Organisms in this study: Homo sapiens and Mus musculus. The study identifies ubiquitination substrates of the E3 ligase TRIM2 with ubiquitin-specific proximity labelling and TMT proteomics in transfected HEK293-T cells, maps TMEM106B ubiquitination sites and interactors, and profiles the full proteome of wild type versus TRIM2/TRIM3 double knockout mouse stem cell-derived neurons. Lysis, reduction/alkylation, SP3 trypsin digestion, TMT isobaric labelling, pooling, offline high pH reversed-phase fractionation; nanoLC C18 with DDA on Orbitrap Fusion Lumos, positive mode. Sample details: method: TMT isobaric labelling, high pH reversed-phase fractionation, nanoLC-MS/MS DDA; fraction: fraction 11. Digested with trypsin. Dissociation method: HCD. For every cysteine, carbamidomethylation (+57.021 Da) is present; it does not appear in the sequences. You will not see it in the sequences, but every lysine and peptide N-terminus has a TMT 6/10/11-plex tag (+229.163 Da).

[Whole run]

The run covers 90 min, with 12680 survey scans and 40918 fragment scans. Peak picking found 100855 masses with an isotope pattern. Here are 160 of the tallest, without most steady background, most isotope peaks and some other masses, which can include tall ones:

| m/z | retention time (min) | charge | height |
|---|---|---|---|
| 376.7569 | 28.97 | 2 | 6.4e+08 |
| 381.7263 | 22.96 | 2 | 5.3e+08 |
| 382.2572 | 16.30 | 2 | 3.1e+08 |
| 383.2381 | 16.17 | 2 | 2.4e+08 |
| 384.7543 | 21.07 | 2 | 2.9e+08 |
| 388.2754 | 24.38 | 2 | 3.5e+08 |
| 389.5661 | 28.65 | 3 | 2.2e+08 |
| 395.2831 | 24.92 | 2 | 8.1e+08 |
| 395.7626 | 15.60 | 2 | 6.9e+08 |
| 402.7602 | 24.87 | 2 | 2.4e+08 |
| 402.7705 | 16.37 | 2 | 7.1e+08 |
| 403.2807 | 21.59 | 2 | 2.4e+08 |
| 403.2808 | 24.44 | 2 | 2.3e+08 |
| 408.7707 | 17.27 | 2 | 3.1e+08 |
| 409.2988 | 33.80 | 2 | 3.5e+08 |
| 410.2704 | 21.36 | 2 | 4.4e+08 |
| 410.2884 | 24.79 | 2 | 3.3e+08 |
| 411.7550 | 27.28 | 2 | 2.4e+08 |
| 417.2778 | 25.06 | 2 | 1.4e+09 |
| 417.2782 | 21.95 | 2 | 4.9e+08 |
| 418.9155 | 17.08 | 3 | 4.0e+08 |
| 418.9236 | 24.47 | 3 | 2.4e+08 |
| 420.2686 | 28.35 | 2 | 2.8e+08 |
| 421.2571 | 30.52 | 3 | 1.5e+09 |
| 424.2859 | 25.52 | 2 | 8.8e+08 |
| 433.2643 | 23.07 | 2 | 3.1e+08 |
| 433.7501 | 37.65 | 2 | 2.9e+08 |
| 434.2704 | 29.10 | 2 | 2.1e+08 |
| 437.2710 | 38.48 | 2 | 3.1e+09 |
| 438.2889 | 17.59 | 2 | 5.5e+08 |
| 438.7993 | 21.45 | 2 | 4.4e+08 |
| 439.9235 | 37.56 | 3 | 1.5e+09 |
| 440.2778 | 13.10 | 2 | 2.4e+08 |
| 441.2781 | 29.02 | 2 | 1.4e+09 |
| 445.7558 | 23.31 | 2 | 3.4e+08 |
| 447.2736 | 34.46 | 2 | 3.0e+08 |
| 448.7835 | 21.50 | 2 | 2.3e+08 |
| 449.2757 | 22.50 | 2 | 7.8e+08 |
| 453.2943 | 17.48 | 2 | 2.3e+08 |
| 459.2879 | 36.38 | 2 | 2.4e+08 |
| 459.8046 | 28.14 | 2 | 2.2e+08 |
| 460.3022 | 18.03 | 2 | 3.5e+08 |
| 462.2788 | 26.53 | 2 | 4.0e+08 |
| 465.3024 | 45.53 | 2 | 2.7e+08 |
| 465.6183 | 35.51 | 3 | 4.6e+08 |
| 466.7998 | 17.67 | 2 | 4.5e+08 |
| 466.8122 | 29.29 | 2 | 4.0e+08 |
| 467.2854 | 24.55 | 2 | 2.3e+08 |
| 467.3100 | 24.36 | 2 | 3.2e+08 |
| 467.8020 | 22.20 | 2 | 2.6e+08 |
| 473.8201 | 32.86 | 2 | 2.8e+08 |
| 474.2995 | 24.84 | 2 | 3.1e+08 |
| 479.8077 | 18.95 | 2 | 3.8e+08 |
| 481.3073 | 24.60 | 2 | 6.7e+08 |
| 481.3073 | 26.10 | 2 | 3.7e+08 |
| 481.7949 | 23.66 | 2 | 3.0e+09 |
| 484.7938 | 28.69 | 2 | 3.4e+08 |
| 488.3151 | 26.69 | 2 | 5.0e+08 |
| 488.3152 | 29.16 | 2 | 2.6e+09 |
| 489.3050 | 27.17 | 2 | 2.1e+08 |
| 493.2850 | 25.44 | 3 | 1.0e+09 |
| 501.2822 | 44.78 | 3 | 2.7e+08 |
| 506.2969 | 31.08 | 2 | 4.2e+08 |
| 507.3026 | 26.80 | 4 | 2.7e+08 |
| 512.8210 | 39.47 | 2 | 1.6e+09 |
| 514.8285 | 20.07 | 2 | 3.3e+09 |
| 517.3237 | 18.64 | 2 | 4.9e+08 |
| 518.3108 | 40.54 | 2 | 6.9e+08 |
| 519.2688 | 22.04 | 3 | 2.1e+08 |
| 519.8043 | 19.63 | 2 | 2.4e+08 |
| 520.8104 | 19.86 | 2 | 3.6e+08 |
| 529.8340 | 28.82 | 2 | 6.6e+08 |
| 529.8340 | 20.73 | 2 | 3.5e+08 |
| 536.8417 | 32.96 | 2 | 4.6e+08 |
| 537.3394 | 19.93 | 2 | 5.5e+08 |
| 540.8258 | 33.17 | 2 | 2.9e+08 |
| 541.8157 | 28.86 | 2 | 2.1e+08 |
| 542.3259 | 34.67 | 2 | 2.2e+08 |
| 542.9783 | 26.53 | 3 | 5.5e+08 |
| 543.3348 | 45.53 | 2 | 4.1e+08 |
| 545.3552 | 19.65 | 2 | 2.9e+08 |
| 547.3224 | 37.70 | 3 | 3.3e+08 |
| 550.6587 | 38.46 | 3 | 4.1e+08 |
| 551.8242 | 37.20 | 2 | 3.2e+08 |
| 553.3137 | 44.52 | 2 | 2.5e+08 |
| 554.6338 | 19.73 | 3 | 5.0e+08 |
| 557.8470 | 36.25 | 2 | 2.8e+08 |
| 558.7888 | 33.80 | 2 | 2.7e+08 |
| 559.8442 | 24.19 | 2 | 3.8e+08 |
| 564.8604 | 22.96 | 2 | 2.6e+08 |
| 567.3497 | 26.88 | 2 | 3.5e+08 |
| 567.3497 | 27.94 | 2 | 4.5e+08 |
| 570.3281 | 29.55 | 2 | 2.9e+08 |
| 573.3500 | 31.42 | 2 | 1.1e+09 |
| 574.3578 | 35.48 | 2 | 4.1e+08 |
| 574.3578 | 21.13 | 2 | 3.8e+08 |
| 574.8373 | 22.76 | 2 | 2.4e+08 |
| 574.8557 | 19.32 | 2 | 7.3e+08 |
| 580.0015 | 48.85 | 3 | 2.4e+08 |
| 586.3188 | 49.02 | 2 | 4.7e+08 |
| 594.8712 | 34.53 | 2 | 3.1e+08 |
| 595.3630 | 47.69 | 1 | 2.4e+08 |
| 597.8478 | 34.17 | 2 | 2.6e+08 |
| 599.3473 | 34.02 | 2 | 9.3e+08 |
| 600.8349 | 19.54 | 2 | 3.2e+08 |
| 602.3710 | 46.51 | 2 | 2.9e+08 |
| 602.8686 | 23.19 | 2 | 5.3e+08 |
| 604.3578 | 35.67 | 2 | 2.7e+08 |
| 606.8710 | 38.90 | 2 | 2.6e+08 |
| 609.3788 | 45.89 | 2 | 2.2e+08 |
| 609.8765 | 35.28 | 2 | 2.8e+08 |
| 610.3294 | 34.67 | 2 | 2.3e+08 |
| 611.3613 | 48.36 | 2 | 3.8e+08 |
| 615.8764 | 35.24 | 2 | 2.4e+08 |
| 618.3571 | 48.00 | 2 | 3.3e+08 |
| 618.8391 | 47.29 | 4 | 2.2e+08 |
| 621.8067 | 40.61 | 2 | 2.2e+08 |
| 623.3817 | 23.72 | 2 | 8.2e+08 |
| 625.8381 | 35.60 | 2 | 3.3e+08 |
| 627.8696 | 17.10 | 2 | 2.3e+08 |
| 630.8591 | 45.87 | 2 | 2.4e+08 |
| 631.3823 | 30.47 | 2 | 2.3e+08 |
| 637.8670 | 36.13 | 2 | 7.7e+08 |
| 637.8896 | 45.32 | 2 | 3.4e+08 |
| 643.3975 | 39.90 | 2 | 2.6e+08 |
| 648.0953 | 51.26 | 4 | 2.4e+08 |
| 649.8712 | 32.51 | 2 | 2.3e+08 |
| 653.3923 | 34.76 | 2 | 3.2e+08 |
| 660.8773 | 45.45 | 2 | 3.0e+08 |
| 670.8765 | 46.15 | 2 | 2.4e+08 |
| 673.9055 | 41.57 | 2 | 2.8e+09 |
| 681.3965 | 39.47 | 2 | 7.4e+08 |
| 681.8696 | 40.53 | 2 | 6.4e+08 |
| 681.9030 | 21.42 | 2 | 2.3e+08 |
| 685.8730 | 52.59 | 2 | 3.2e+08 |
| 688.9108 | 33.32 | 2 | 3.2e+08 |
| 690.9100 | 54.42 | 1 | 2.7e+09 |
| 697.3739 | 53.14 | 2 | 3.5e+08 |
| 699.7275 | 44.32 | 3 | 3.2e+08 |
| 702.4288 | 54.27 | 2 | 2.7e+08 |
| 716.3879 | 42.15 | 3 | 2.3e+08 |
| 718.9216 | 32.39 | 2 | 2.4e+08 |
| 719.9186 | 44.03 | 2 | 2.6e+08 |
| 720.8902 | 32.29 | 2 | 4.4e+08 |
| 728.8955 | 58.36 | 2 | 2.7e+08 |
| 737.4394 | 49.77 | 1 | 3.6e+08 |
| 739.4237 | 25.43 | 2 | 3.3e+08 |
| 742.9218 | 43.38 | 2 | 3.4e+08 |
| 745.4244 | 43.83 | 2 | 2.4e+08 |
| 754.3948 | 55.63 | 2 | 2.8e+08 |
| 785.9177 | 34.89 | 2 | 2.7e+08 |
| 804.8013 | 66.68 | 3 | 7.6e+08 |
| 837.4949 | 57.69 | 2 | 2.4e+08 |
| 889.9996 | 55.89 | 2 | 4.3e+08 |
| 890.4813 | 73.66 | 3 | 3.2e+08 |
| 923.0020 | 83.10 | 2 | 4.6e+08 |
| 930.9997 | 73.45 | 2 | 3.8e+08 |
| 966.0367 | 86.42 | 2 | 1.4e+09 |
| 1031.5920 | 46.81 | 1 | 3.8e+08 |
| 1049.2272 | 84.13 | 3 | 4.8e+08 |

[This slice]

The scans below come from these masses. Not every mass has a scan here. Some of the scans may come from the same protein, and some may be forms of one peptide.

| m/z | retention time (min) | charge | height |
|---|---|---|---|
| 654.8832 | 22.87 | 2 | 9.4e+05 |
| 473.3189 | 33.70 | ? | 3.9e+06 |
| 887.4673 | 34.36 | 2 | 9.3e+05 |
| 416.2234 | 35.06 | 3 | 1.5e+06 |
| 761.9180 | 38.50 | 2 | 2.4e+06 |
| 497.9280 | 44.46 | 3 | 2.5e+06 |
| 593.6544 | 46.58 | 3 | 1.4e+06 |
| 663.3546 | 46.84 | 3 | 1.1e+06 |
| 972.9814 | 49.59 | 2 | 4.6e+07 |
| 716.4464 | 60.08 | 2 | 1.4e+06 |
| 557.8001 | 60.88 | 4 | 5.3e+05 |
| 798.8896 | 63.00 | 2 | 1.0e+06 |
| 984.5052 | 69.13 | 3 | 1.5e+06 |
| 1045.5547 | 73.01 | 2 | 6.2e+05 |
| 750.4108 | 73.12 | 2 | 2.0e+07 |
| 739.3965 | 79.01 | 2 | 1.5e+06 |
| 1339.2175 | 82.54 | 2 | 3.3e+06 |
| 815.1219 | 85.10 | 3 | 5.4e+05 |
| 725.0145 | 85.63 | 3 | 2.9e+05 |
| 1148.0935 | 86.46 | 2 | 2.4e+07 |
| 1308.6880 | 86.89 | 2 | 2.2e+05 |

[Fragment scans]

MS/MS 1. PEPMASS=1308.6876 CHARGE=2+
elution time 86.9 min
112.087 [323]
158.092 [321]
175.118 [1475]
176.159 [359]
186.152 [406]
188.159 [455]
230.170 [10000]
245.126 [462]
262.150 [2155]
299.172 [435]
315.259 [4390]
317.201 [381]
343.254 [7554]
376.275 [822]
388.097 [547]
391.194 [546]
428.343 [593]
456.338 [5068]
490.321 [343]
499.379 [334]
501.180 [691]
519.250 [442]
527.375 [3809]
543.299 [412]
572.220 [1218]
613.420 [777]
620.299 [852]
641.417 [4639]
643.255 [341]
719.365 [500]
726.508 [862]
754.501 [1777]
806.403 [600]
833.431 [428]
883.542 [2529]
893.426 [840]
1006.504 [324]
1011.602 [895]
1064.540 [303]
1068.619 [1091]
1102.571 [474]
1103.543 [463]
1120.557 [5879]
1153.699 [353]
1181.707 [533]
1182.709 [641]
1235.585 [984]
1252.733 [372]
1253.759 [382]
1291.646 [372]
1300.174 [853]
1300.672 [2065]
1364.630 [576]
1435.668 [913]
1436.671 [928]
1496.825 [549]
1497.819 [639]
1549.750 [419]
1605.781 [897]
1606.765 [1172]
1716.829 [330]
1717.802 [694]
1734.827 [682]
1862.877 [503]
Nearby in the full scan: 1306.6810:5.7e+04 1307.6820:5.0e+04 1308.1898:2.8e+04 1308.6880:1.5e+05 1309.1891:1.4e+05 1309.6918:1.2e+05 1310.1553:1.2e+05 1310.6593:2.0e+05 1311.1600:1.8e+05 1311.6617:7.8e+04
Candidates, best first:
1) ILANLEQGLAEDGGLSSVTQESR	99%
Source protein: Trafficking protein particle complex subunit 12 (Trappc12, Q8K2L8)
Peak identities: 112.087 (R-NH3 immonium) | 158.092 (y1-NH3) | 175.118 (y1) | 230.170 (cleaved tag) | 245.126 (y2-NH3) | 262.150 (y2) | 299.172 (LAN internal) | 315.259 (a1) | 343.254 (b1) | 391.194 (y3) | 428.343 (a2) | 456.338 (b2) | 499.379 (a3) | 519.250 (y4) | 527.375 (b3) | 613.420 (a4) | 620.299 (y5) | 641.417 (b4) | 719.365 (y6) | 726.508 (a5) | 754.501 (b5) | 806.403 (y7) | 883.542 (b6) | 893.426 (y8) | 1006.504 (y9) | 1011.602 (b7) | 1068.619 (b8) | 1103.543 (y11-NH3) | 1120.557 (y11) | 1181.707 (b9) | 1182.709 (b9 M+1) | 1235.585 (y12) | 1252.733 (b10) | 1300.174 (precursor-NH3 2+) | 1300.672 (precursor-NH3 2+ M+1) | 1364.630 (y13) | 1435.668 (y14) | 1436.671 (y14 M+1) | 1496.825 (b12) | 1497.819 (b12 M+1) | 1605.781 (y16) | 1862.877 (y18)

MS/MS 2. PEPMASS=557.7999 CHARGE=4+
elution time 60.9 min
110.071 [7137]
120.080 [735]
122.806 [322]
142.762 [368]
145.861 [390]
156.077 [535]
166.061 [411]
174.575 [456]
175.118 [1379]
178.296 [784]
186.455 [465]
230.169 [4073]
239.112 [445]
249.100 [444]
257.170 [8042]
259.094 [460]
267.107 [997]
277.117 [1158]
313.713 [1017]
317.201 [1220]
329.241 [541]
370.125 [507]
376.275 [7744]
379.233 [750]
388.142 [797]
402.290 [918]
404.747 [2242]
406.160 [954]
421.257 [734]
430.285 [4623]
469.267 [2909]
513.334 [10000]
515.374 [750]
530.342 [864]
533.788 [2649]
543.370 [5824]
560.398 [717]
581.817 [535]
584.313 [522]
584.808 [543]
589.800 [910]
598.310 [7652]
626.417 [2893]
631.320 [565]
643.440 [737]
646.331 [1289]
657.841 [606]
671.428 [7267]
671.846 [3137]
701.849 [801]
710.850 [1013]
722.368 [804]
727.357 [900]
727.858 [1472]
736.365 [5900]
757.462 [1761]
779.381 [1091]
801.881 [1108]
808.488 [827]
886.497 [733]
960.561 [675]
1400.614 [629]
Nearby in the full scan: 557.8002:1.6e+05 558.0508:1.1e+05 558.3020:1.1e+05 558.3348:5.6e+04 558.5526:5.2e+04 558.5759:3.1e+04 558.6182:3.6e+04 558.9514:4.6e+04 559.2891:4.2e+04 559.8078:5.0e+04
Candidates, best first:
1) SIIQHEEEFEMLHK	99%
Source protein: Chromodomain-helicase-DNA-binding protein 2 (Chd2, E9PZM4)
Peak identities: 110.071 (H immonium) | 120.080 (F immonium) | 230.169 (cleaved tag) | 239.112 (HE-CO internal) | 249.100 (HE-H2O internal) | 257.170 (y2 2+) | 259.094 (EE internal) | 267.107 (HE internal) | 277.117 (EF internal) | 313.713 (y3 2+) | 317.201 (b1) | 376.275 (y1) | 379.233 (y4 2+) | 402.290 (a2) | 404.747 (b5 2+) | 406.160 (EEF internal) | 430.285 (b2) | 469.267 (b6 2+) | 513.334 (y2) | 515.374 (a3) | 533.788 (b7 2+) | 543.370 (b3) | 589.800 (b8-NH3 2+) | 598.310 (b8 2+) | 626.417 (y3) | 646.331 (y8 2+) | 671.428 (b4) | 671.846 (b9 2+) | 701.849 (y9-H2O 2+) | 710.850 (y9 2+) | 727.357 (b10-H2O 2+) | 727.858 (b10-NH3 2+) | 736.365 (b10 2+) | 757.462 (y4) | 779.381 (y10 2+) | 801.881 (b11 2+) | 808.488 (b5) | 886.497 (y5)

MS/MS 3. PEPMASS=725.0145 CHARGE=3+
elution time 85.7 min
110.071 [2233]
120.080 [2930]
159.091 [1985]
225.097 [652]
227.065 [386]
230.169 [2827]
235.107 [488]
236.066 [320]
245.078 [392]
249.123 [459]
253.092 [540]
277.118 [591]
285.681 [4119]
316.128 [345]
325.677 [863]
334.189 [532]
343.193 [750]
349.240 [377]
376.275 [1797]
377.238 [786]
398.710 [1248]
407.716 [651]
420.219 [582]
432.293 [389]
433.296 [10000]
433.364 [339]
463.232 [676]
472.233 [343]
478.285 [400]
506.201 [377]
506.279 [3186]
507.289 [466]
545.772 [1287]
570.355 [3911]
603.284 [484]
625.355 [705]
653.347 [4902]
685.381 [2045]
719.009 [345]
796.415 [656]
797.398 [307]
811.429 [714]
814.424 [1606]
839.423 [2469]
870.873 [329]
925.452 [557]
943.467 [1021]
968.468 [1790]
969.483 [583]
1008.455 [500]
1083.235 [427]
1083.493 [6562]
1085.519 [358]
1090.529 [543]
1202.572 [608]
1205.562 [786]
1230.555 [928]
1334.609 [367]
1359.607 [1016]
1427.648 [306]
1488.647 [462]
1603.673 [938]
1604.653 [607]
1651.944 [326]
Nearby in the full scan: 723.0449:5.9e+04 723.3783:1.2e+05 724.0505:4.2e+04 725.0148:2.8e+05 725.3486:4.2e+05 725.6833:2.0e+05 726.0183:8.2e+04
Candidates, best first:
1) FEFWEDFEEDHGK	99%
Source protein: Chromodomain-helicase-DNA-binding protein 2 (Chd2, E9PZM4)
Peak identities: 110.071 (H immonium) | 120.080 (F immonium) | 159.091 (W immonium) | 225.097 (DH-CO internal) | 227.065 (ED-H2O internal) | 230.169 (cleaved tag) | 245.078 (ED internal) | 249.123 (EF-CO internal) | 253.092 (DH internal) | 277.118 (EF internal) | 285.681 (y3 2+) | 316.128 (WE internal) | 334.189 (y4-H2O 2+) | 343.193 (y4 2+) | 349.240 (a1) | 376.275 (y1) | 377.238 (b1) | 398.710 (y5-H2O 2+) | 407.716 (y5 2+) | 433.296 (y2) | 463.232 (y6-H2O 2+) | 472.233 (y6 2+) | 478.285 (a2) | 506.279 (b2) | 545.772 (y7 2+) | 570.355 (y3) | 603.284 (y8 2+) | 625.355 (a3) | 653.347 (b3) | 685.381 (y4) | 719.009 (precursor-H2O 3+) | 796.415 (y5-H2O) | 797.398 (y5-NH3) | 811.429 (a4) | 814.424 (y5) | 839.423 (b4) | 870.873 (b11 2+) | 925.452 (y6-H2O) | 943.467 (y6) | 968.468 (b5) | 1083.493 (b6) | 1090.529 (y7) | 1202.572 (a7) | 1205.562 (y8) | 1230.555 (b7) | 1334.609 (y9) | 1359.607 (b8) | 1488.647 (b9) | 1603.673 (b10)

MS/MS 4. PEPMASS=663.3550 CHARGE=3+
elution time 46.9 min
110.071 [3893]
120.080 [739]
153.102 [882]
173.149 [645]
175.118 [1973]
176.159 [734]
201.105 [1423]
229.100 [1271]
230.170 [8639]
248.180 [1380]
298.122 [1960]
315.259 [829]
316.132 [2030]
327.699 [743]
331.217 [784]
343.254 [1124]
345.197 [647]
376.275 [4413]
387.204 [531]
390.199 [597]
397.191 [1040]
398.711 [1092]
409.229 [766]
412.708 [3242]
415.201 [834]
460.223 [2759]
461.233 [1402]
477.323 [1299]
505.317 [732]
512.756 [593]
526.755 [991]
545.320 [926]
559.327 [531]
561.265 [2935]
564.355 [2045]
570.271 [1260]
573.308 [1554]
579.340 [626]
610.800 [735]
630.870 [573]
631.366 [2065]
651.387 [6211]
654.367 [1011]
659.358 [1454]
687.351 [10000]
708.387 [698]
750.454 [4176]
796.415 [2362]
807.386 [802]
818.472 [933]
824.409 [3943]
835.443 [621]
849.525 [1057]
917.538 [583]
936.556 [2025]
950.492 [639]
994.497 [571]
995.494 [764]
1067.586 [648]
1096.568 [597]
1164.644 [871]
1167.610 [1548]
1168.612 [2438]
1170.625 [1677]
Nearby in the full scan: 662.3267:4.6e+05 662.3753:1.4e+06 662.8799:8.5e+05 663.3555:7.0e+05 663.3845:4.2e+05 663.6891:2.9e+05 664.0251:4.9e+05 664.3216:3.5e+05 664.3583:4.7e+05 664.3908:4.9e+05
Candidates, best first:
1) DDINHPMSVVSSTK	99%
Source protein: Nicotinamide/nicotinic acid mononucleotide adenylyltransferase 2 (Nmnat2, Q8BNJ3)
Peak identities: 110.071 (H immonium) | 201.105 (PM-CO internal) | 229.100 (PM internal) | 230.170 (cleaved tag) | 298.122 (PMS-H2O internal) | 316.132 (PMS internal) | 345.197 (b1) | 376.275 (y1) | 412.708 (b5 2+) | 415.201 (PMSV internal) | 460.223 (b2) | 461.233 (b6 2+) | 477.323 (y2) | 526.755 (b7 2+) | 561.265 (b8-H2O 2+) | 564.355 (y3) | 570.271 (b8 2+) | 573.308 (b3) | 610.800 (b9-H2O 2+) | 651.387 (y4) | 659.358 (a4) | 687.351 (b4) | 750.454 (y5) | 796.415 (a5) | 807.386 (b5-NH3) | 824.409 (b5) | 849.525 (y6) | 936.556 (y7) | 1164.644 (y9)

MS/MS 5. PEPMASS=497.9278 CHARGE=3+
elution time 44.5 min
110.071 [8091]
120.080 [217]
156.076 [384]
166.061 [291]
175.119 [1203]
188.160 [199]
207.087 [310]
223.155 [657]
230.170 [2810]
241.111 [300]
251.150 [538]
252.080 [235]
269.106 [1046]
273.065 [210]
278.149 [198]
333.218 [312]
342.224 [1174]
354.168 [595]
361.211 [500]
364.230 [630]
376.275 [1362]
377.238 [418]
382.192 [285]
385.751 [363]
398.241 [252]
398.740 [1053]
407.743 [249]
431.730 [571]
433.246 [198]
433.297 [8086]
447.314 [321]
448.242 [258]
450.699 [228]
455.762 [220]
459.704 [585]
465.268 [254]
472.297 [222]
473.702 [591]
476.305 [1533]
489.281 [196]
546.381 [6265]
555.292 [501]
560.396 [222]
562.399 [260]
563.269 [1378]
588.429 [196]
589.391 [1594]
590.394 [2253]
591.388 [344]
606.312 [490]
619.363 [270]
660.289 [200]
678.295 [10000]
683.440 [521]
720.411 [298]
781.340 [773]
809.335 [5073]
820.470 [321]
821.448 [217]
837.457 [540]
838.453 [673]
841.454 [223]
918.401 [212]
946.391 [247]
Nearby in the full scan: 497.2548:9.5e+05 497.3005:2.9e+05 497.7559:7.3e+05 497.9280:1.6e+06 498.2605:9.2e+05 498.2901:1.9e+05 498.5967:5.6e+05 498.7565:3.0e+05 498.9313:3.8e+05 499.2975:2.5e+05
Candidates, best first:
1) MSDDMHLGK	99%
Source protein: Histone-lysine N-methyltransferase EHMT2 (Ehmt2, Q9Z148)
Peak identities: 110.071 (H immonium) | 223.155 (HL-CO internal) | 230.170 (cleaved tag) | 241.111 (MH-CO internal) | 251.150 (HL internal) | 269.106 (MH internal) | 333.218 (a1) | 342.224 (y4 2+) | 361.211 (b1) | 376.275 (y1) | 382.192 (MHL internal) | 407.743 (y5 2+) | 433.297 (y2) | 448.242 (b2) | 473.702 (b6 2+) | 546.381 (y3) | 563.269 (b3) | 660.289 (b4-H2O) | 678.295 (b4) | 683.440 (y4) | 781.340 (a5) | 809.335 (b5) | 918.401 (a6) | 946.391 (b6)

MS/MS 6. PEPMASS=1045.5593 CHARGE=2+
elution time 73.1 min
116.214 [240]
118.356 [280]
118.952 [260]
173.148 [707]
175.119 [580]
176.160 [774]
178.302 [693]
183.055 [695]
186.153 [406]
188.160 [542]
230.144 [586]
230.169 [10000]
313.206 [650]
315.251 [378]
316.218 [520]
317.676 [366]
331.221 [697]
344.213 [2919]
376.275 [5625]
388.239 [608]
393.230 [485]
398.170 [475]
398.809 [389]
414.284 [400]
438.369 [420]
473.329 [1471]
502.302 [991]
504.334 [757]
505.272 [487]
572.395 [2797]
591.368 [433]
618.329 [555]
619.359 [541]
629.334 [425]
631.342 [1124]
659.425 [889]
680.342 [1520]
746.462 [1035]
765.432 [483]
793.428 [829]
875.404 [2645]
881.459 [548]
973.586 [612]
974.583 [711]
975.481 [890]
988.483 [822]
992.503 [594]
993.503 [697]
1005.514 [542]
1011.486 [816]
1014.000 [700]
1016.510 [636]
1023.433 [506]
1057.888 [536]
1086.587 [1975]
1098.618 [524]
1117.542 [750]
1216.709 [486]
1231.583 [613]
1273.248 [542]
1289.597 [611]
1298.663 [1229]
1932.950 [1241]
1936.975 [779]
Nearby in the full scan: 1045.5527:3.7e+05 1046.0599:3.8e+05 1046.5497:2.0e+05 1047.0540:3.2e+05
Candidates, best first:
1) NWTEDIEGGISSPVK	99%
Source protein: Nuclear factor 1 C-type (Nfic, P70255)
Peak identities: 230.169 (cleaved tag) | 316.218 (a1) | 344.213 (b1) | 376.275 (y1) | 502.302 (a2) | 572.395 (y3) | 631.342 (b3) | 659.425 (y4) | 746.462 (y5) | 875.404 (b5) | 973.586 (y8) | 974.583 (y8 M+1) | 988.483 (b6) | 1117.542 (b7) | 1231.583 (b9)

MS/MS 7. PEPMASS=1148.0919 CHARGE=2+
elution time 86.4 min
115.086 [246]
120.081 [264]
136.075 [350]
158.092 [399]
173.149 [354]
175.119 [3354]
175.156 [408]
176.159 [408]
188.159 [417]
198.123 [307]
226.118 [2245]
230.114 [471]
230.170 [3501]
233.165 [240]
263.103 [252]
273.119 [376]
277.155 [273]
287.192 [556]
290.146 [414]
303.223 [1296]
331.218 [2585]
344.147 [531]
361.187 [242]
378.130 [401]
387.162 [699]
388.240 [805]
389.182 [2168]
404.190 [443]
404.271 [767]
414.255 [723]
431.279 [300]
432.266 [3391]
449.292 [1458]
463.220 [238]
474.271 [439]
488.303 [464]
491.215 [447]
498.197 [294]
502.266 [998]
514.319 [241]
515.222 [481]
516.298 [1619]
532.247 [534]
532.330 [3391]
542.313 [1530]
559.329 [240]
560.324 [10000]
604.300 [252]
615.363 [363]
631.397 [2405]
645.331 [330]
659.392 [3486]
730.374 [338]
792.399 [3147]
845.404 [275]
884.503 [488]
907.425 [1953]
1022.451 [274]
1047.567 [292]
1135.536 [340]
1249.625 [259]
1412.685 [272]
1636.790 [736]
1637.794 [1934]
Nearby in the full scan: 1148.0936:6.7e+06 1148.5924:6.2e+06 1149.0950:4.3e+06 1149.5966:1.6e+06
Candidates, best first:
1) TTQVPQYILDDFIQNDR	99%
Source protein: ATP-dependent RNA helicase A (Dhx9, O70133)
Peak identities: 120.081 (F immonium) | 136.075 (Y immonium) | 158.092 (y1-NH3) | 175.119 (y1) | 198.123 (PQ-CO internal) | 226.118 (PQ internal) | 230.114 (TQ internal) | 230.170 (cleaved tag) | 263.103 (DF internal) | 273.119 (y2-NH3) | 277.155 (YI internal) | 290.146 (y2) | 303.223 (a1) | 331.218 (b1) | 344.147 (LDD internal) | 378.130 (DDF internal) | 387.162 (y3-NH3) | 389.182 (PQY internal) | 404.190 (y3) | 404.271 (a2) | 414.255 (b2-H2O) | 432.266 (b2) | 491.215 (LDDF internal) | 502.266 (PQYI internal) | 515.222 (y4-NH3) | 532.247 (y4) | 532.330 (a3) | 542.313 (b3-H2O) | 560.324 (b3) | 631.397 (a4) | 645.331 (y5) | 659.392 (b4) | 730.374 (PQYILD internal) | 792.399 (y6) | 884.503 (b6) | 907.425 (y7) | 1022.451 (y8) | 1047.567 (b7) | 1135.536 (y9) | 1636.790 (y13)

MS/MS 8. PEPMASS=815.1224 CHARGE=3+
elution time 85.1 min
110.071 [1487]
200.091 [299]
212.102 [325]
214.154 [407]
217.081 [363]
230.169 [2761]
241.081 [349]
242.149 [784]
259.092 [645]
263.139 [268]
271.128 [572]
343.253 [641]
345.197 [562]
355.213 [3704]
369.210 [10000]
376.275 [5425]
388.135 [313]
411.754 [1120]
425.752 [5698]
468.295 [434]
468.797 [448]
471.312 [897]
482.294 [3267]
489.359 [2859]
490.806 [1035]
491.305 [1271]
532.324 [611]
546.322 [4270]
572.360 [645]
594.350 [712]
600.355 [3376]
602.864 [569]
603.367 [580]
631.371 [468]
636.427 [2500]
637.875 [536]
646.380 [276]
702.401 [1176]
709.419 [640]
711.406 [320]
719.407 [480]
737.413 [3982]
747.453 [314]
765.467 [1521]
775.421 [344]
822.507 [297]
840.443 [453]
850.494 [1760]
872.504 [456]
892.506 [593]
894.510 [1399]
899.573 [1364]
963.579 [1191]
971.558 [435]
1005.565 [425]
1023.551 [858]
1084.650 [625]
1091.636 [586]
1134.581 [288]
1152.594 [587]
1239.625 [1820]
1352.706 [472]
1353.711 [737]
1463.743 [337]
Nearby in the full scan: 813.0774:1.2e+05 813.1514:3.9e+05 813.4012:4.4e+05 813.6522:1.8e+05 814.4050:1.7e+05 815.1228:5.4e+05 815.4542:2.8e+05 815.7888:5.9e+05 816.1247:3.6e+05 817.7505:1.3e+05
Candidates, best first:
1) IQEHLLQISEEEEFLK	99%
Source protein: Influenza virus NS1A-binding protein homolog (Ivns1abp, Q920Q8)
Peak identities: 110.071 (H immonium) | 214.154 (LQ-CO internal) | 217.081 (SE internal) | 230.169 (cleaved tag) | 241.081 (EE-H2O internal) | 242.149 (LQ internal) | 259.092 (EE internal) | 343.253 (b1) | 369.210 (b4 2+) | 376.275 (y1) | 388.135 (EEE internal) | 425.752 (b5 2+) | 471.312 (b2) | 482.294 (b6 2+) | 489.359 (y2) | 546.322 (b7 2+) | 572.360 (a3) | 594.350 (b8-NH3 2+) | 600.355 (b3) | 602.864 (b8 2+) | 603.367 (b8 2+ M+1) | 636.427 (y3) | 646.380 (b9 2+) | 709.419 (a4) | 719.407 (b4-H2O) | 737.413 (b4) | 747.453 (y4-H2O) | 765.467 (y4) | 775.421 (b11 2+) | 850.494 (b5) | 894.510 (y5) | 963.579 (b6) | 1023.551 (y6) | 1091.636 (b7) | 1134.581 (y7-H2O) | 1152.594 (y7) | 1239.625 (y8) | 1352.706 (y9) | 1353.711 (y9 M+1) | 1463.743 (y10-NH3)

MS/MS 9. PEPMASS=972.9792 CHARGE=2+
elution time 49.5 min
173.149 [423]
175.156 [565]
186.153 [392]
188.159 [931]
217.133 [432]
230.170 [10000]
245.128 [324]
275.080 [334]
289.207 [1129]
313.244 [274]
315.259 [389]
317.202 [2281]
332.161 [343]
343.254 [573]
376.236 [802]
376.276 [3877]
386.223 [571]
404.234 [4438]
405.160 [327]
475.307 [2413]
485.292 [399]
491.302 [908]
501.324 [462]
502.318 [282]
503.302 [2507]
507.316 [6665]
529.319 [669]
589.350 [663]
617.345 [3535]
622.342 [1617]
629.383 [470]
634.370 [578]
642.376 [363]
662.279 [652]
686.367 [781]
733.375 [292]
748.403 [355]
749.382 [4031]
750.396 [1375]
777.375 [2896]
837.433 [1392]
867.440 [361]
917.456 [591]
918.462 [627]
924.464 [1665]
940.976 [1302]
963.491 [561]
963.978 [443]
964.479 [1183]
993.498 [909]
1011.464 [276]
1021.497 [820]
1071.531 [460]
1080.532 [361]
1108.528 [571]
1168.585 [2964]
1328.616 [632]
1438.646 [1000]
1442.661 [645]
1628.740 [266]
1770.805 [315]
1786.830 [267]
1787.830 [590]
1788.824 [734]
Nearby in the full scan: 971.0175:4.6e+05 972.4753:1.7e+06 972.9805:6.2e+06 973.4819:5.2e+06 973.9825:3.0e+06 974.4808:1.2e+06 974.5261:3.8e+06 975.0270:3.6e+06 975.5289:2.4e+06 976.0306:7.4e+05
Candidates, best first:
1) SSVNCPFSSQDMK	99%
Source protein: ATP-dependent RNA helicase A (Dhx9, O70133)
Peak identities: 217.133 (PF-CO internal) | 230.170 (cleaved tag) | 245.128 (PF internal) | 275.080 (NC internal) | 289.207 (a1) | 317.202 (b1) | 332.161 (PFS internal) | 376.236 (a2) | 376.276 (y1) | 386.223 (b2-H2O) | 404.234 (b2) | 405.160 (CPF internal) | 475.307 (a3) | 485.292 (b3-H2O) | 503.302 (b3) | 507.316 (y2) | 589.350 (a4) | 617.345 (b4) | 622.342 (y3) | 662.279 (PFSSQD internal) | 733.375 (y4-NH3) | 749.382 (a5) | 750.396 (y4) | 777.375 (b5) | 837.433 (y5) | 924.464 (y6) | 963.978 (precursor-H2O 2+) | 993.498 (a7) | 1021.497 (b7) | 1071.531 (y7) | 1080.532 (a8) | 1108.528 (b8) | 1168.585 (y8) | 1328.616 (y9) | 1438.646 (b11) | 1442.661 (y10)

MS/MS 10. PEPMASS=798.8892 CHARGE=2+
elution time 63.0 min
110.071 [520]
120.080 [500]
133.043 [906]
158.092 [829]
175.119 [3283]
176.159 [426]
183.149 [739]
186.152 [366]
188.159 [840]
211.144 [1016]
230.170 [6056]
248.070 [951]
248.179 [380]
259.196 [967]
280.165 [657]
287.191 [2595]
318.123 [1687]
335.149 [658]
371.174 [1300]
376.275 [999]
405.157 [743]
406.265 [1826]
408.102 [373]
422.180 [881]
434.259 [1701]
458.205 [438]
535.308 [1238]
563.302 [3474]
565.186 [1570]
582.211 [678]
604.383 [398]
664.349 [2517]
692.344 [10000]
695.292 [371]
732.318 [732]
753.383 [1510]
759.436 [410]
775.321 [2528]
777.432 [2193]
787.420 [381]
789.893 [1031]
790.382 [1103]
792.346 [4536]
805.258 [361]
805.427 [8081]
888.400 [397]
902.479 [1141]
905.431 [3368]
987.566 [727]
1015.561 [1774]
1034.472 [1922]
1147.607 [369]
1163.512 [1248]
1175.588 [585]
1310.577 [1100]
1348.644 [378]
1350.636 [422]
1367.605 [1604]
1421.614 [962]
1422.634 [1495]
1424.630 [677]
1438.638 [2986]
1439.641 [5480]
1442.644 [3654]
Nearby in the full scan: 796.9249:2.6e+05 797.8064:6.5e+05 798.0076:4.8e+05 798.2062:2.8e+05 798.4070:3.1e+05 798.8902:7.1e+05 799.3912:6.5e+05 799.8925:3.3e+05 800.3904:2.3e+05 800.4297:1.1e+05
Candidates, best first:
1) GFEELPLCSCR	99%
Source protein: Histone-lysine N-methyltransferase EHMT2 (Ehmt2, Q9Z148)
Peak identities: 120.080 (F immonium) | 133.043 (C(cam) immonium) | 158.092 (y1-NH3) | 175.119 (y1) | 183.149 (LP-CO internal) | 211.144 (LP internal) | 230.170 (cleaved tag) | 248.070 (CS internal) | 259.196 (a1) | 287.191 (b1) | 318.123 (y2-NH3) | 335.149 (y2) | 371.174 (PLC internal) | 405.157 (y3-NH3) | 406.265 (a2) | 408.102 (CSC internal) | 422.180 (y3) | 434.259 (b2) | 458.205 (PLCS internal) | 535.308 (a3) | 563.302 (b3) | 565.186 (y4-NH3) | 582.211 (y4) | 664.349 (a4) | 692.344 (b4) | 695.292 (y5) | 775.321 (y6-NH3) | 777.432 (a5) | 787.420 (b5-H2O) | 792.346 (y6) | 805.427 (b5) | 888.400 (y7-NH3) | 902.479 (b6) | 905.431 (y7) | 987.566 (a7) | 1015.561 (b7) | 1034.472 (y8) | 1163.512 (y9) | 1175.588 (b8) | 1310.577 (y10)

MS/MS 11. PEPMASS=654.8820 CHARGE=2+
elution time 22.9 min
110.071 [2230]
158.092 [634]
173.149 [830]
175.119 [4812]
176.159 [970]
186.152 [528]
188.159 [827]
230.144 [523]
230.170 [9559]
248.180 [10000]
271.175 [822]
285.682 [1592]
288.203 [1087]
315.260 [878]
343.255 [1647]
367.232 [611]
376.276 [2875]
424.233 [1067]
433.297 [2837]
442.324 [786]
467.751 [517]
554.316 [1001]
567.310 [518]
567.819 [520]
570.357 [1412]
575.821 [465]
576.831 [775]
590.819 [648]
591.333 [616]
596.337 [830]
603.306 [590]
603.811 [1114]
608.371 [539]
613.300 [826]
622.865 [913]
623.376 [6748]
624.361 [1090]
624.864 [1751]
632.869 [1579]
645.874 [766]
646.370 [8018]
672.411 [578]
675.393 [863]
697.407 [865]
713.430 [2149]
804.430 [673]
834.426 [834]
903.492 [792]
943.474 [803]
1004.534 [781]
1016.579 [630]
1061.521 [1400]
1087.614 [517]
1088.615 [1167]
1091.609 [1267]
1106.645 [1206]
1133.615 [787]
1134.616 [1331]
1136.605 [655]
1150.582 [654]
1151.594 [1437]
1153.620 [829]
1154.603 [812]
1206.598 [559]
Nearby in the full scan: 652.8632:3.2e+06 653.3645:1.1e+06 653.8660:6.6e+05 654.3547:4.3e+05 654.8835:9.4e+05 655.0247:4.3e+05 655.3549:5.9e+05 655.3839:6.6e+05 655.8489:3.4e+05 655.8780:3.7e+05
Candidates, best first: unknown

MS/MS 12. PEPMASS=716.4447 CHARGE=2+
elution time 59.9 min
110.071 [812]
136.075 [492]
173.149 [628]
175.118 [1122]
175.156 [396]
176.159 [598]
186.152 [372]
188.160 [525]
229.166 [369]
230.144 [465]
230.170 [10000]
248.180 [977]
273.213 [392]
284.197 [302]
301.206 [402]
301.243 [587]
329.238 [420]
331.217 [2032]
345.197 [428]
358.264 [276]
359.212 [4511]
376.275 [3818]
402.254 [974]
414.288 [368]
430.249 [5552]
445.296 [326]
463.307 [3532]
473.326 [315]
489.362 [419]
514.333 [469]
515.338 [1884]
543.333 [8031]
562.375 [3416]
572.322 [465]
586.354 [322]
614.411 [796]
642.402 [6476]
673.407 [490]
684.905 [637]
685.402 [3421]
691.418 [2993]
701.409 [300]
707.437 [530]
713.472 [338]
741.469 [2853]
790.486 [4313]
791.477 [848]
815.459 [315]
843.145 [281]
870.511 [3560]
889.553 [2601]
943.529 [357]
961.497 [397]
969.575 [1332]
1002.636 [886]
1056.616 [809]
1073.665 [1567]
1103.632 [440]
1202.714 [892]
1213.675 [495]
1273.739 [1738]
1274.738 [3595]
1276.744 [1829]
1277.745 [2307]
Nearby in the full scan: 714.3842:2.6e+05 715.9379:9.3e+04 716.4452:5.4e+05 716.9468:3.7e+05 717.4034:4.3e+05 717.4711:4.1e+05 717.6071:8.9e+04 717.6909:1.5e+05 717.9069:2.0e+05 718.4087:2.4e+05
Candidates, best first:
1) EALVVEVSK	99%
Source protein: ATP-dependent RNA helicase A (Dhx9, O70133)
Peak identities: 230.170 (cleaved tag) | 284.197 (ALV internal) | 331.217 (a1) | 358.264 (y1-H2O) | 359.212 (b1) | 376.275 (y1) | 402.254 (a2) | 430.249 (b2) | 445.296 (y2-H2O) | 463.307 (y2) | 515.338 (a3) | 543.333 (b3) | 562.375 (y3) | 614.411 (a4) | 642.402 (b4) | 673.407 (y4-H2O) | 691.418 (y4) | 707.437 (precursor-H2O 2+) | 713.472 (a5) | 741.469 (b5) | 790.486 (y5) | 870.511 (b6) | 889.553 (y6) | 969.575 (b7) | 1002.636 (y7) | 1056.616 (b8)

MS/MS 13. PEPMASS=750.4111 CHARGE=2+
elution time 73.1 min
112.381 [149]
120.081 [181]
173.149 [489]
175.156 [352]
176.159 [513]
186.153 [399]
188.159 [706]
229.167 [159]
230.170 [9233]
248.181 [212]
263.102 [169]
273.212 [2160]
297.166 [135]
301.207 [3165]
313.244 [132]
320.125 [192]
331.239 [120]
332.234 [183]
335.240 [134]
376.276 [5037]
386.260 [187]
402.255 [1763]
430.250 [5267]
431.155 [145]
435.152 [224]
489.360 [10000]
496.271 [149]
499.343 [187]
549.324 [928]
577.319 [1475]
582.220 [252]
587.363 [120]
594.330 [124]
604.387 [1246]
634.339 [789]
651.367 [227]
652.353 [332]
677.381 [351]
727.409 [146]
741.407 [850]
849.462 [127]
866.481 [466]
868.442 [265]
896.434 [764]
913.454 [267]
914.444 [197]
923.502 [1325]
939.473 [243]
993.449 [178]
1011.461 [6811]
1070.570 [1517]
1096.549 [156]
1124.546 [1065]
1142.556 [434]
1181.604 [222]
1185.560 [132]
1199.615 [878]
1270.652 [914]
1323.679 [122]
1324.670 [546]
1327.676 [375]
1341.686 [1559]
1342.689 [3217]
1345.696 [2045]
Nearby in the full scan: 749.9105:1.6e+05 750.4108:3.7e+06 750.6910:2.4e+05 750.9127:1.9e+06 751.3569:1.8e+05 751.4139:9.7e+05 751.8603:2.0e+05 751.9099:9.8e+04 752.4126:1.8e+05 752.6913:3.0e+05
Candidates, best first:
1) AEFGDFDIK	99%
Source protein: PHD finger protein 6 (Phf6, Q9D4J7)
Peak identities: 120.081 (F immonium) | 230.170 (cleaved tag) | 263.102 (DF internal) | 273.212 (a1) | 301.207 (b1) | 320.125 (FGD internal) | 376.276 (y1) | 402.255 (a2) | 430.250 (b2) | 435.152 (GDFD internal) | 489.360 (y2) | 549.324 (a3) | 577.319 (b3) | 587.363 (y3-NH3) | 604.387 (y3) | 634.339 (b4) | 741.407 (precursor-H2O 2+) | 849.462 (y5-NH3) | 866.481 (y5) | 868.442 (a6) | 896.434 (b6) | 923.502 (y6) | 993.449 (b7-H2O) | 1011.461 (b7) | 1070.570 (y7) | 1096.549 (a8) | 1124.546 (b8) | 1181.604 (y8-H2O) | 1199.615 (y8)

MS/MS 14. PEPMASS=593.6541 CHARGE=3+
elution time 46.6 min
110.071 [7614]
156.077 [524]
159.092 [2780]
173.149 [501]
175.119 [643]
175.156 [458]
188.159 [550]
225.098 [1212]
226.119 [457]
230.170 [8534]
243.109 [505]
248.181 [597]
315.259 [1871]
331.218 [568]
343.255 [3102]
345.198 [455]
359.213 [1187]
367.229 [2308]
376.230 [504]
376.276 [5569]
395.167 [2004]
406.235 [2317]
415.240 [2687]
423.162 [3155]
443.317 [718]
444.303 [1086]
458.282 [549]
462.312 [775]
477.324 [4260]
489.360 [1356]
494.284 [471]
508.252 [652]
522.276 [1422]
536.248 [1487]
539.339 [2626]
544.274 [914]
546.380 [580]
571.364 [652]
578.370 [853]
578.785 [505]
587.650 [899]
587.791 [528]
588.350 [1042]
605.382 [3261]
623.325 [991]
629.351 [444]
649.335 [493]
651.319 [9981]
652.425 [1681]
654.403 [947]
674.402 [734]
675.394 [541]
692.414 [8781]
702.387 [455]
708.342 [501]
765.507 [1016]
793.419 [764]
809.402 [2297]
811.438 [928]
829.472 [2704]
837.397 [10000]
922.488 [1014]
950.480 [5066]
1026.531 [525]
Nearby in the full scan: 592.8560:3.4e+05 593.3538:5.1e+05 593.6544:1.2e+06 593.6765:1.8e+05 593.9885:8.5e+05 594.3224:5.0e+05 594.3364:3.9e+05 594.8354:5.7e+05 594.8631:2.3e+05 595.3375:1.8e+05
Candidates, best first:
1) EYEWIHSQTK	99%
Source protein: Chromodomain-helicase-DNA-binding protein 2 (Chd2, E9PZM4)
Peak identities: 110.071 (H immonium) | 159.092 (W immonium) | 225.098 (HS internal) | 230.170 (cleaved tag) | 331.218 (a1) | 359.213 (b1) | 376.276 (y1) | 406.235 (y5-H2O 2+) | 415.240 (y5 2+) | 477.324 (y2) | 494.284 (a2) | 522.276 (b2) | 544.274 (b6 2+) | 578.785 (b7-H2O 2+) | 587.650 (precursor-H2O 3+) | 587.791 (b7 2+) | 588.350 (y3-NH3) | 605.382 (y3) | 623.325 (a3) | 651.319 (b3) | 674.402 (y4-H2O) | 675.394 (y4-NH3) | 692.414 (y4) | 809.402 (a4) | 829.472 (y5) | 837.397 (b4) | 922.488 (a5) | 950.480 (b5)

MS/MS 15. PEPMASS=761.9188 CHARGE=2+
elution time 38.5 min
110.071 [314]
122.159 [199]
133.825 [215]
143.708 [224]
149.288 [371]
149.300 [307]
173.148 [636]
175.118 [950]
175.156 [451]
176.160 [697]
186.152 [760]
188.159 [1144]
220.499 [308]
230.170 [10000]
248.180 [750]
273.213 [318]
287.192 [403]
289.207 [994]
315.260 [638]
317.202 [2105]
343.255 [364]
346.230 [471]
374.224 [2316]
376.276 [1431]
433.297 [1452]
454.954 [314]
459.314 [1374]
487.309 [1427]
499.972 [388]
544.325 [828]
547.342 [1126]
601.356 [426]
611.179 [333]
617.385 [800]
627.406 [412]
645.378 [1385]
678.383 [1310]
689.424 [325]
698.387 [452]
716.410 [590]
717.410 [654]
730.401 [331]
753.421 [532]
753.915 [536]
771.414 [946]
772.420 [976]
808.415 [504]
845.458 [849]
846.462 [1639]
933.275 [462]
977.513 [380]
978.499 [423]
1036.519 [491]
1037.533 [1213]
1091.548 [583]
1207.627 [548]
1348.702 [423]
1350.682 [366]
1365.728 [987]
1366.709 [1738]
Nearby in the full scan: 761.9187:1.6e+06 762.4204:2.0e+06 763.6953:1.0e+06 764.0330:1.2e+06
Candidates, best first:
1) SGLGTAEMNGK	99%
Source protein: Influenza virus NS1A-binding protein homolog (Ivns1abp, Q920Q8)
Peak identities: 230.170 (cleaved tag) | 289.207 (a1) | 317.202 (b1) | 346.230 (a2) | 374.224 (b2) | 376.276 (y1) | 433.297 (y2) | 459.314 (a3) | 487.309 (b3) | 544.325 (b4) | 547.342 (y3) | 617.385 (a5) | 645.378 (b5) | 678.383 (y4) | 716.410 (b6) | 845.458 (b7) | 1036.519 (y8)

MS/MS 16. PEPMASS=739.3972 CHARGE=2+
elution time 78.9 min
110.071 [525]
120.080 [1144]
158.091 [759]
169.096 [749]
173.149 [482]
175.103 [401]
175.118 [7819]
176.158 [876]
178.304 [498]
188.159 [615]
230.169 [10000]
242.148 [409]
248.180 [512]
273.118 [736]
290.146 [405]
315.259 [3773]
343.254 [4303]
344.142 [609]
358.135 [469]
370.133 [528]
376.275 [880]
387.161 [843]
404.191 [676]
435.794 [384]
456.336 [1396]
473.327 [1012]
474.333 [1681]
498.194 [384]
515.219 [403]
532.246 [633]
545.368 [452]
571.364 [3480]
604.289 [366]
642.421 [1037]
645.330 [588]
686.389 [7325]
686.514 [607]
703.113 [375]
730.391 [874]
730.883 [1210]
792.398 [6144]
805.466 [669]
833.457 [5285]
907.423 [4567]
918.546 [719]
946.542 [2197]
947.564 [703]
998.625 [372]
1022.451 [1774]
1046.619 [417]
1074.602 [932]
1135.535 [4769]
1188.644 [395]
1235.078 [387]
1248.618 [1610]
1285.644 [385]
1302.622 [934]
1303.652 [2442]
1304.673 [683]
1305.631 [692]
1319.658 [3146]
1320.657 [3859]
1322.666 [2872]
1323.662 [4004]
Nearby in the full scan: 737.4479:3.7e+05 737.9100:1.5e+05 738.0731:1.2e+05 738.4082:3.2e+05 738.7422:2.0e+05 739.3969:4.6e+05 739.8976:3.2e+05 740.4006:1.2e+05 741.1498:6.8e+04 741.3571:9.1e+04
Relative to scan 7, this peptide measures about 817.39 Da lighter. Shared peaks include that scan's y2, y3, y4, y5, y6, y7, y8 and y9.
Candidates, best first:
1) ILDDFIQNDR	99%
Source protein: ATP-dependent RNA helicase A (Dhx9, O70133)
Peak identities: 120.080 (F immonium) | 158.091 (y1-NH3) | 175.118 (y1) | 230.169 (cleaved tag) | 242.148 (IQ internal) | 273.118 (y2-NH3) | 290.146 (y2) | 315.259 (a1) | 343.254 (b1) | 344.142 (LDD internal) | 358.135 (QND internal) | 387.161 (y3-NH3) | 404.191 (y3) | 456.336 (b2) | 515.219 (y4-NH3) | 532.246 (y4) | 571.364 (b3) | 645.330 (y5) | 686.389 (b4) | 730.391 (precursor-H2O 2+) | 730.883 (precursor-NH3 2+) | 792.398 (y6) | 805.466 (a5) | 833.457 (b5) | 907.423 (y7) | 918.546 (a6) | 946.542 (b6) | 1022.451 (y8) | 1074.602 (b7) | 1135.535 (y9) | 1188.644 (b8)

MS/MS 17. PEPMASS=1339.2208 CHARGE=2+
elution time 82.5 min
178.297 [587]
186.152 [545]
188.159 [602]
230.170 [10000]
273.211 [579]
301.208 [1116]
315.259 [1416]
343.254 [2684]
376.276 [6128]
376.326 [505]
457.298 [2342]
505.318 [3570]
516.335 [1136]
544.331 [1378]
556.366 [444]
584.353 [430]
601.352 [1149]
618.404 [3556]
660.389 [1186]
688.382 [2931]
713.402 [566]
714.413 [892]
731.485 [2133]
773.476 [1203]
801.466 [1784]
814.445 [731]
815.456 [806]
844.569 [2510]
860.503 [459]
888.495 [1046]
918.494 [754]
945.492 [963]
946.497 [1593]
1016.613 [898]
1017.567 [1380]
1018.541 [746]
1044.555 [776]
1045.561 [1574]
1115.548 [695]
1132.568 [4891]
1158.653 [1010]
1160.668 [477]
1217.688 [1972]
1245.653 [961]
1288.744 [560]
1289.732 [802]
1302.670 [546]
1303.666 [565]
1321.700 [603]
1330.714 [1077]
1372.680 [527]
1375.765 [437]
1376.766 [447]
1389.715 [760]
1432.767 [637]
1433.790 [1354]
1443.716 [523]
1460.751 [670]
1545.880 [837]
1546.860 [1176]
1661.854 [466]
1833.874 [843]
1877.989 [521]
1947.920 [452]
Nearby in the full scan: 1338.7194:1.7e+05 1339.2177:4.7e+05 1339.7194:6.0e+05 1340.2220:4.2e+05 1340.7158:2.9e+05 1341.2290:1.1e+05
Candidates, best first:
1) LNSGSLSEDLGSAGGSGDIILEK	99%
Source protein: Histone-lysine N-methyltransferase EHMT2 (Ehmt2, Q9Z148)
Peak identities: 230.170 (cleaved tag) | 315.259 (a1) | 343.254 (b1) | 376.276 (y1) | 457.298 (b2) | 505.318 (y2) | 516.335 (a3) | 544.331 (b3) | 601.352 (b4) | 618.404 (y3) | 660.389 (a5) | 688.382 (b5) | 731.485 (y4) | 773.476 (a6) | 801.466 (b6) | 844.569 (y5) | 860.503 (a7) | 888.495 (b7) | 1016.613 (y7) | 1115.548 (b9-NH3) | 1132.568 (b9) | 1160.668 (y9) | 1217.688 (y10) | 1245.653 (b10) | 1288.744 (y11) | 1302.670 (b11) | 1303.666 (b11 M+1) | 1330.714 (precursor-NH3 2+) | 1372.680 (b12-NH3) | 1375.765 (y12) | 1376.766 (y12 M+1) | 1389.715 (b12) | 1432.767 (y13) | 1443.716 (b13-NH3) | 1460.751 (b13) | 1545.880 (y14) | 1833.874 (b18)

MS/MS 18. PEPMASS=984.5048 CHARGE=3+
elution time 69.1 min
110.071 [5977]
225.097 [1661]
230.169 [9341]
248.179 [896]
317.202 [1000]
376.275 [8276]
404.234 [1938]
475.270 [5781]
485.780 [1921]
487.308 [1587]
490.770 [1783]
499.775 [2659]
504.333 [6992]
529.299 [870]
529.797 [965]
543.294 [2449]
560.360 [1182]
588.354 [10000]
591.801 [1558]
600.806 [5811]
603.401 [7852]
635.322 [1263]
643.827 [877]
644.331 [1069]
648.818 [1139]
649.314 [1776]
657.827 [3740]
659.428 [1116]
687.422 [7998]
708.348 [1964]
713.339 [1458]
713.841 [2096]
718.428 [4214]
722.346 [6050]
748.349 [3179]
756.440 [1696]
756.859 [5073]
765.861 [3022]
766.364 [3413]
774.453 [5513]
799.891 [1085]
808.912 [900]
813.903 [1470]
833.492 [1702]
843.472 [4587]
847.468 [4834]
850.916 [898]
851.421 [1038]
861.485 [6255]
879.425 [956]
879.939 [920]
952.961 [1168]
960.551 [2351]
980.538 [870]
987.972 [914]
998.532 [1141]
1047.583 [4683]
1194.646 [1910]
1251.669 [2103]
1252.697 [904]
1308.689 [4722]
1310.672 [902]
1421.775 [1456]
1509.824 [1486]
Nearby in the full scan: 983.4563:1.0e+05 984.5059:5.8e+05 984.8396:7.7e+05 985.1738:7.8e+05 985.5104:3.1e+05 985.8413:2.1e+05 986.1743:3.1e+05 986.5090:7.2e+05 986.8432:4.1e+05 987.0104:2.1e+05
Candidates, best first:
1) SSALVSSHSDNESLGGFSIEDVQK	99%
Source protein: PHD finger protein 6 (Phf6, Q9D4J7)
Peak identities: 110.071 (H immonium) | 225.097 (SH internal) | 230.169 (cleaved tag) | 317.202 (b1) | 376.275 (y1) | 404.234 (b2) | 475.270 (b3) | 487.308 (y2-NH3) | 490.770 (b8-H2O 2+) | 499.775 (b8 2+) | 504.333 (y2) | 543.294 (b9 2+) | 560.360 (a4) | 588.354 (b4) | 591.801 (b10-H2O 2+) | 600.806 (b10 2+) | 603.401 (y3) | 648.818 (b11-H2O 2+) | 649.314 (b11-NH3 2+) | 657.827 (b11 2+) | 659.428 (a5) | 687.422 (b5) | 713.339 (b12-H2O 2+) | 713.841 (b12-NH3 2+) | 718.428 (y4) | 722.346 (b12 2+) | 756.440 (b6-H2O) | 756.859 (b13-H2O 2+) | 765.861 (b13 2+) | 766.364 (b13 2+ M+1) | 774.453 (b6) | 833.492 (a7) | 843.472 (b7-H2O) | 847.468 (y5) | 850.916 (b15 2+) | 851.421 (b15 2+ M+1) | 861.485 (b7) | 879.425 (b16 2+) | 952.961 (b17 2+) | 960.551 (y6) | 980.538 (b8-H2O) | 987.972 (b18-NH3 2+) | 998.532 (b8) | 1047.583 (y7) | 1194.646 (y8) | 1251.669 (y9) | 1308.689 (y10) | 1421.775 (y11)

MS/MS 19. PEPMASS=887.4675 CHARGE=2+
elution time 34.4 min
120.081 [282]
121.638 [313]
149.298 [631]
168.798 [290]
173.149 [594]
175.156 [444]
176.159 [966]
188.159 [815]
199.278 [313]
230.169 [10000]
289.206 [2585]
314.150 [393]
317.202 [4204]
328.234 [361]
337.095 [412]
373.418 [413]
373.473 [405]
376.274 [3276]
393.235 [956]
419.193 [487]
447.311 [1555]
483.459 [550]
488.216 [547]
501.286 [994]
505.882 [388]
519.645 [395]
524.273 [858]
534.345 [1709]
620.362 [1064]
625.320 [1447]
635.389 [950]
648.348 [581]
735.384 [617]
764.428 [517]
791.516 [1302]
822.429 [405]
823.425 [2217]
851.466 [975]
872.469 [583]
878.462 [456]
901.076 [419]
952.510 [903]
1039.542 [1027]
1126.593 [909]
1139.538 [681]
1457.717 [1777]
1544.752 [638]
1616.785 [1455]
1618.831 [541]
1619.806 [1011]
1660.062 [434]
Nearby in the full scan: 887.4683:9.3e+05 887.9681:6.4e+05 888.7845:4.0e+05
Candidates, best first:
1) SPSFSSTSETSAK	99%
Source protein: Trafficking protein particle complex subunit 12 (Trappc12, Q8K2L8)
Peak identities: 120.081 (F immonium) | 230.169 (cleaved tag) | 289.206 (a1) | 317.202 (b1) | 376.274 (y1) | 419.193 (PSFS internal) | 447.311 (y2) | 501.286 (b3) | 534.345 (y3) | 620.362 (a4) | 635.389 (y4) | 648.348 (b4) | 735.384 (b5) | 764.428 (y5) | 822.429 (b6) | 851.466 (y6) | 878.462 (precursor-H2O 2+) | 952.510 (y7) | 1039.542 (y8) | 1139.538 (b9) | 1457.717 (y12)

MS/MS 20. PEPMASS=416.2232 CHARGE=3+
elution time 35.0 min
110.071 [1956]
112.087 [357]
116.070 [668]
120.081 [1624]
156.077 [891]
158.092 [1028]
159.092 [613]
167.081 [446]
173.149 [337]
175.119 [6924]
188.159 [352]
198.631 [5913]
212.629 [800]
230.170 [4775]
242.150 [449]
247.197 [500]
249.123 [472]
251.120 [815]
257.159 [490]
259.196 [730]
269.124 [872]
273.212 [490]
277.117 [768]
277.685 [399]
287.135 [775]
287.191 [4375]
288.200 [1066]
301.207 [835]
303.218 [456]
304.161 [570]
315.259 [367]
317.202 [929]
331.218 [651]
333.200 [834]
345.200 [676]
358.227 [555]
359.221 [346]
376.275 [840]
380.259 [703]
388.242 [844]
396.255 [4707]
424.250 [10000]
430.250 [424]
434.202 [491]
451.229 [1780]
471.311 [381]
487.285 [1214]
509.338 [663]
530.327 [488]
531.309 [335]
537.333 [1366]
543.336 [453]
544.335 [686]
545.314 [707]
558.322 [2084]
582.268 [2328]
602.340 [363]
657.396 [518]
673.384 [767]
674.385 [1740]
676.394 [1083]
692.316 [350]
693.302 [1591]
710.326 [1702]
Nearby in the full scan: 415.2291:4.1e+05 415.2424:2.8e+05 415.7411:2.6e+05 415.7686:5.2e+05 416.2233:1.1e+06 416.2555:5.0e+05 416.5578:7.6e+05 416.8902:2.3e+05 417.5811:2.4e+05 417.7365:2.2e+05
Candidates, best first:
1) GHIQMFER	99%
Source protein: Nicotinamide/nicotinic acid mononucleotide adenylyltransferase 2 (Nmnat2, Q8BNJ3)
Peak identities: 110.071 (H immonium) | 112.087 (R-NH3 immonium) | 120.081 (F immonium) | 158.092 (y1-NH3) | 175.119 (y1) | 212.629 (b2 2+) | 230.170 (cleaved tag) | 242.150 (IQ internal) | 249.123 (FE-CO internal) | 259.196 (a1) | 277.117 (FE internal) | 287.135 (y2-NH3) | 287.191 (b1) | 304.161 (y2) | 333.200 (b4 2+) | 396.255 (a2) | 424.250 (b2) | 434.202 (y3-NH3) | 451.229 (y3) | 509.338 (a3) | 537.333 (b3) | 582.268 (y4) | 692.316 (y5-H2O) | 693.302 (y5-NH3) | 710.326 (y5)

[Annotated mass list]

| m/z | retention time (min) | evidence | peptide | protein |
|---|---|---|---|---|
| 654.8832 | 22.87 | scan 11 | no label | - |
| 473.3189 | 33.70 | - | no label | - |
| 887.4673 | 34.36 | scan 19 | SPSFSSTSETSAK | Trappc12 |
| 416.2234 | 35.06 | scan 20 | GHIQMFER | Nmnat2 |
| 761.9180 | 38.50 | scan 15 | SGLGTAEMNGK | Ivns1abp |
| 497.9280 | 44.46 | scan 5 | MSDDMHLGK | Ehmt2 |
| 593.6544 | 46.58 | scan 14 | EYEWIHSQTK | Chd2 |
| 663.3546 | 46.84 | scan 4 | DDINHPMSVVSSTK | Nmnat2 |
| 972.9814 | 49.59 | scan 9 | SSVNCPFSSQDMK | Dhx9 |
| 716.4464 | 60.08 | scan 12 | EALVVEVSK | Dhx9 |
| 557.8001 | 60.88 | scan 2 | SIIQHEEEFEMLHK | Chd2 |
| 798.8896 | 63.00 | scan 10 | GFEELPLCSCR | Ehmt2 |
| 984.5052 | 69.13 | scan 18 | SSALVSSHSDNESLGGFSIEDVQK | Phf6 |
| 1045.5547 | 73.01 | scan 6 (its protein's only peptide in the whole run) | NWTEDIEGGISSPVK | Nfic (rests on one peptide) |
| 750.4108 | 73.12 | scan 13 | AEFGDFDIK | Phf6 |
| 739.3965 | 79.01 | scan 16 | ILDDFIQNDR | Dhx9 |
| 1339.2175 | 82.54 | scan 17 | LNSGSLSEDLGSAGGSGDIILEK | Ehmt2 |
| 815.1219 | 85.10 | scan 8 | IQEHLLQISEEEEFLK | Ivns1abp |
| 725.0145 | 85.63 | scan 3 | FEFWEDFEEDHGK | Chd2 |
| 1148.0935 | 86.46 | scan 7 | TTQVPQYILDDFIQNDR | Dhx9 |
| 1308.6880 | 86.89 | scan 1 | ILANLEQGLAEDGGLSSVTQESR | Trappc12 |

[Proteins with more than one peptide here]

- Scans 1 and 19: 2 peptides of Trafficking protein particle complex subunit 12 (Trappc12, Q8K2L8). These scans cover residues 232-244 and 573-595 of its 797 residues.
- Scans 2, 3 and 14: 3 peptides of Chromodomain-helicase-DNA-binding protein 2 (Chd2, E9PZM4). These scans cover residues 576-585, 668-680 and 1221-1234 of its 1827 residues.
- Scans 4 and 20: 2 peptides of Nicotinamide/nicotinic acid mononucleotide adenylyltransferase 2 (Nmnat2, Q8BNJ3). These scans cover residues 23-30 and 259-272 of its 307 residues.
- Scans 5, 10 and 17: 3 peptides of Histone-lysine N-methyltransferase EHMT2 (Ehmt2, Q9Z148). These scans cover residues 264-272, 283-305 and 472-482 of its 1263 residues.
- Scans 7, 9, 12 and 16: 4 peptides of ATP-dependent RNA helicase A (Dhx9, O70133). These scans cover residues 420-436, 1027-1039 and 1109-1117 of its 1380 residues.
- Scans 8 and 15: 2 peptides of Influenza virus NS1A-binding protein homolog (Ivns1abp, Q920Q8). These scans cover residues 157-172 and 359-369 of its 642 residues.
- Scans 13 and 18: 2 peptides of PHD finger protein 6 (Phf6, Q9D4J7). These scans cover residues 49-72 and 258-266 of its 364 residues.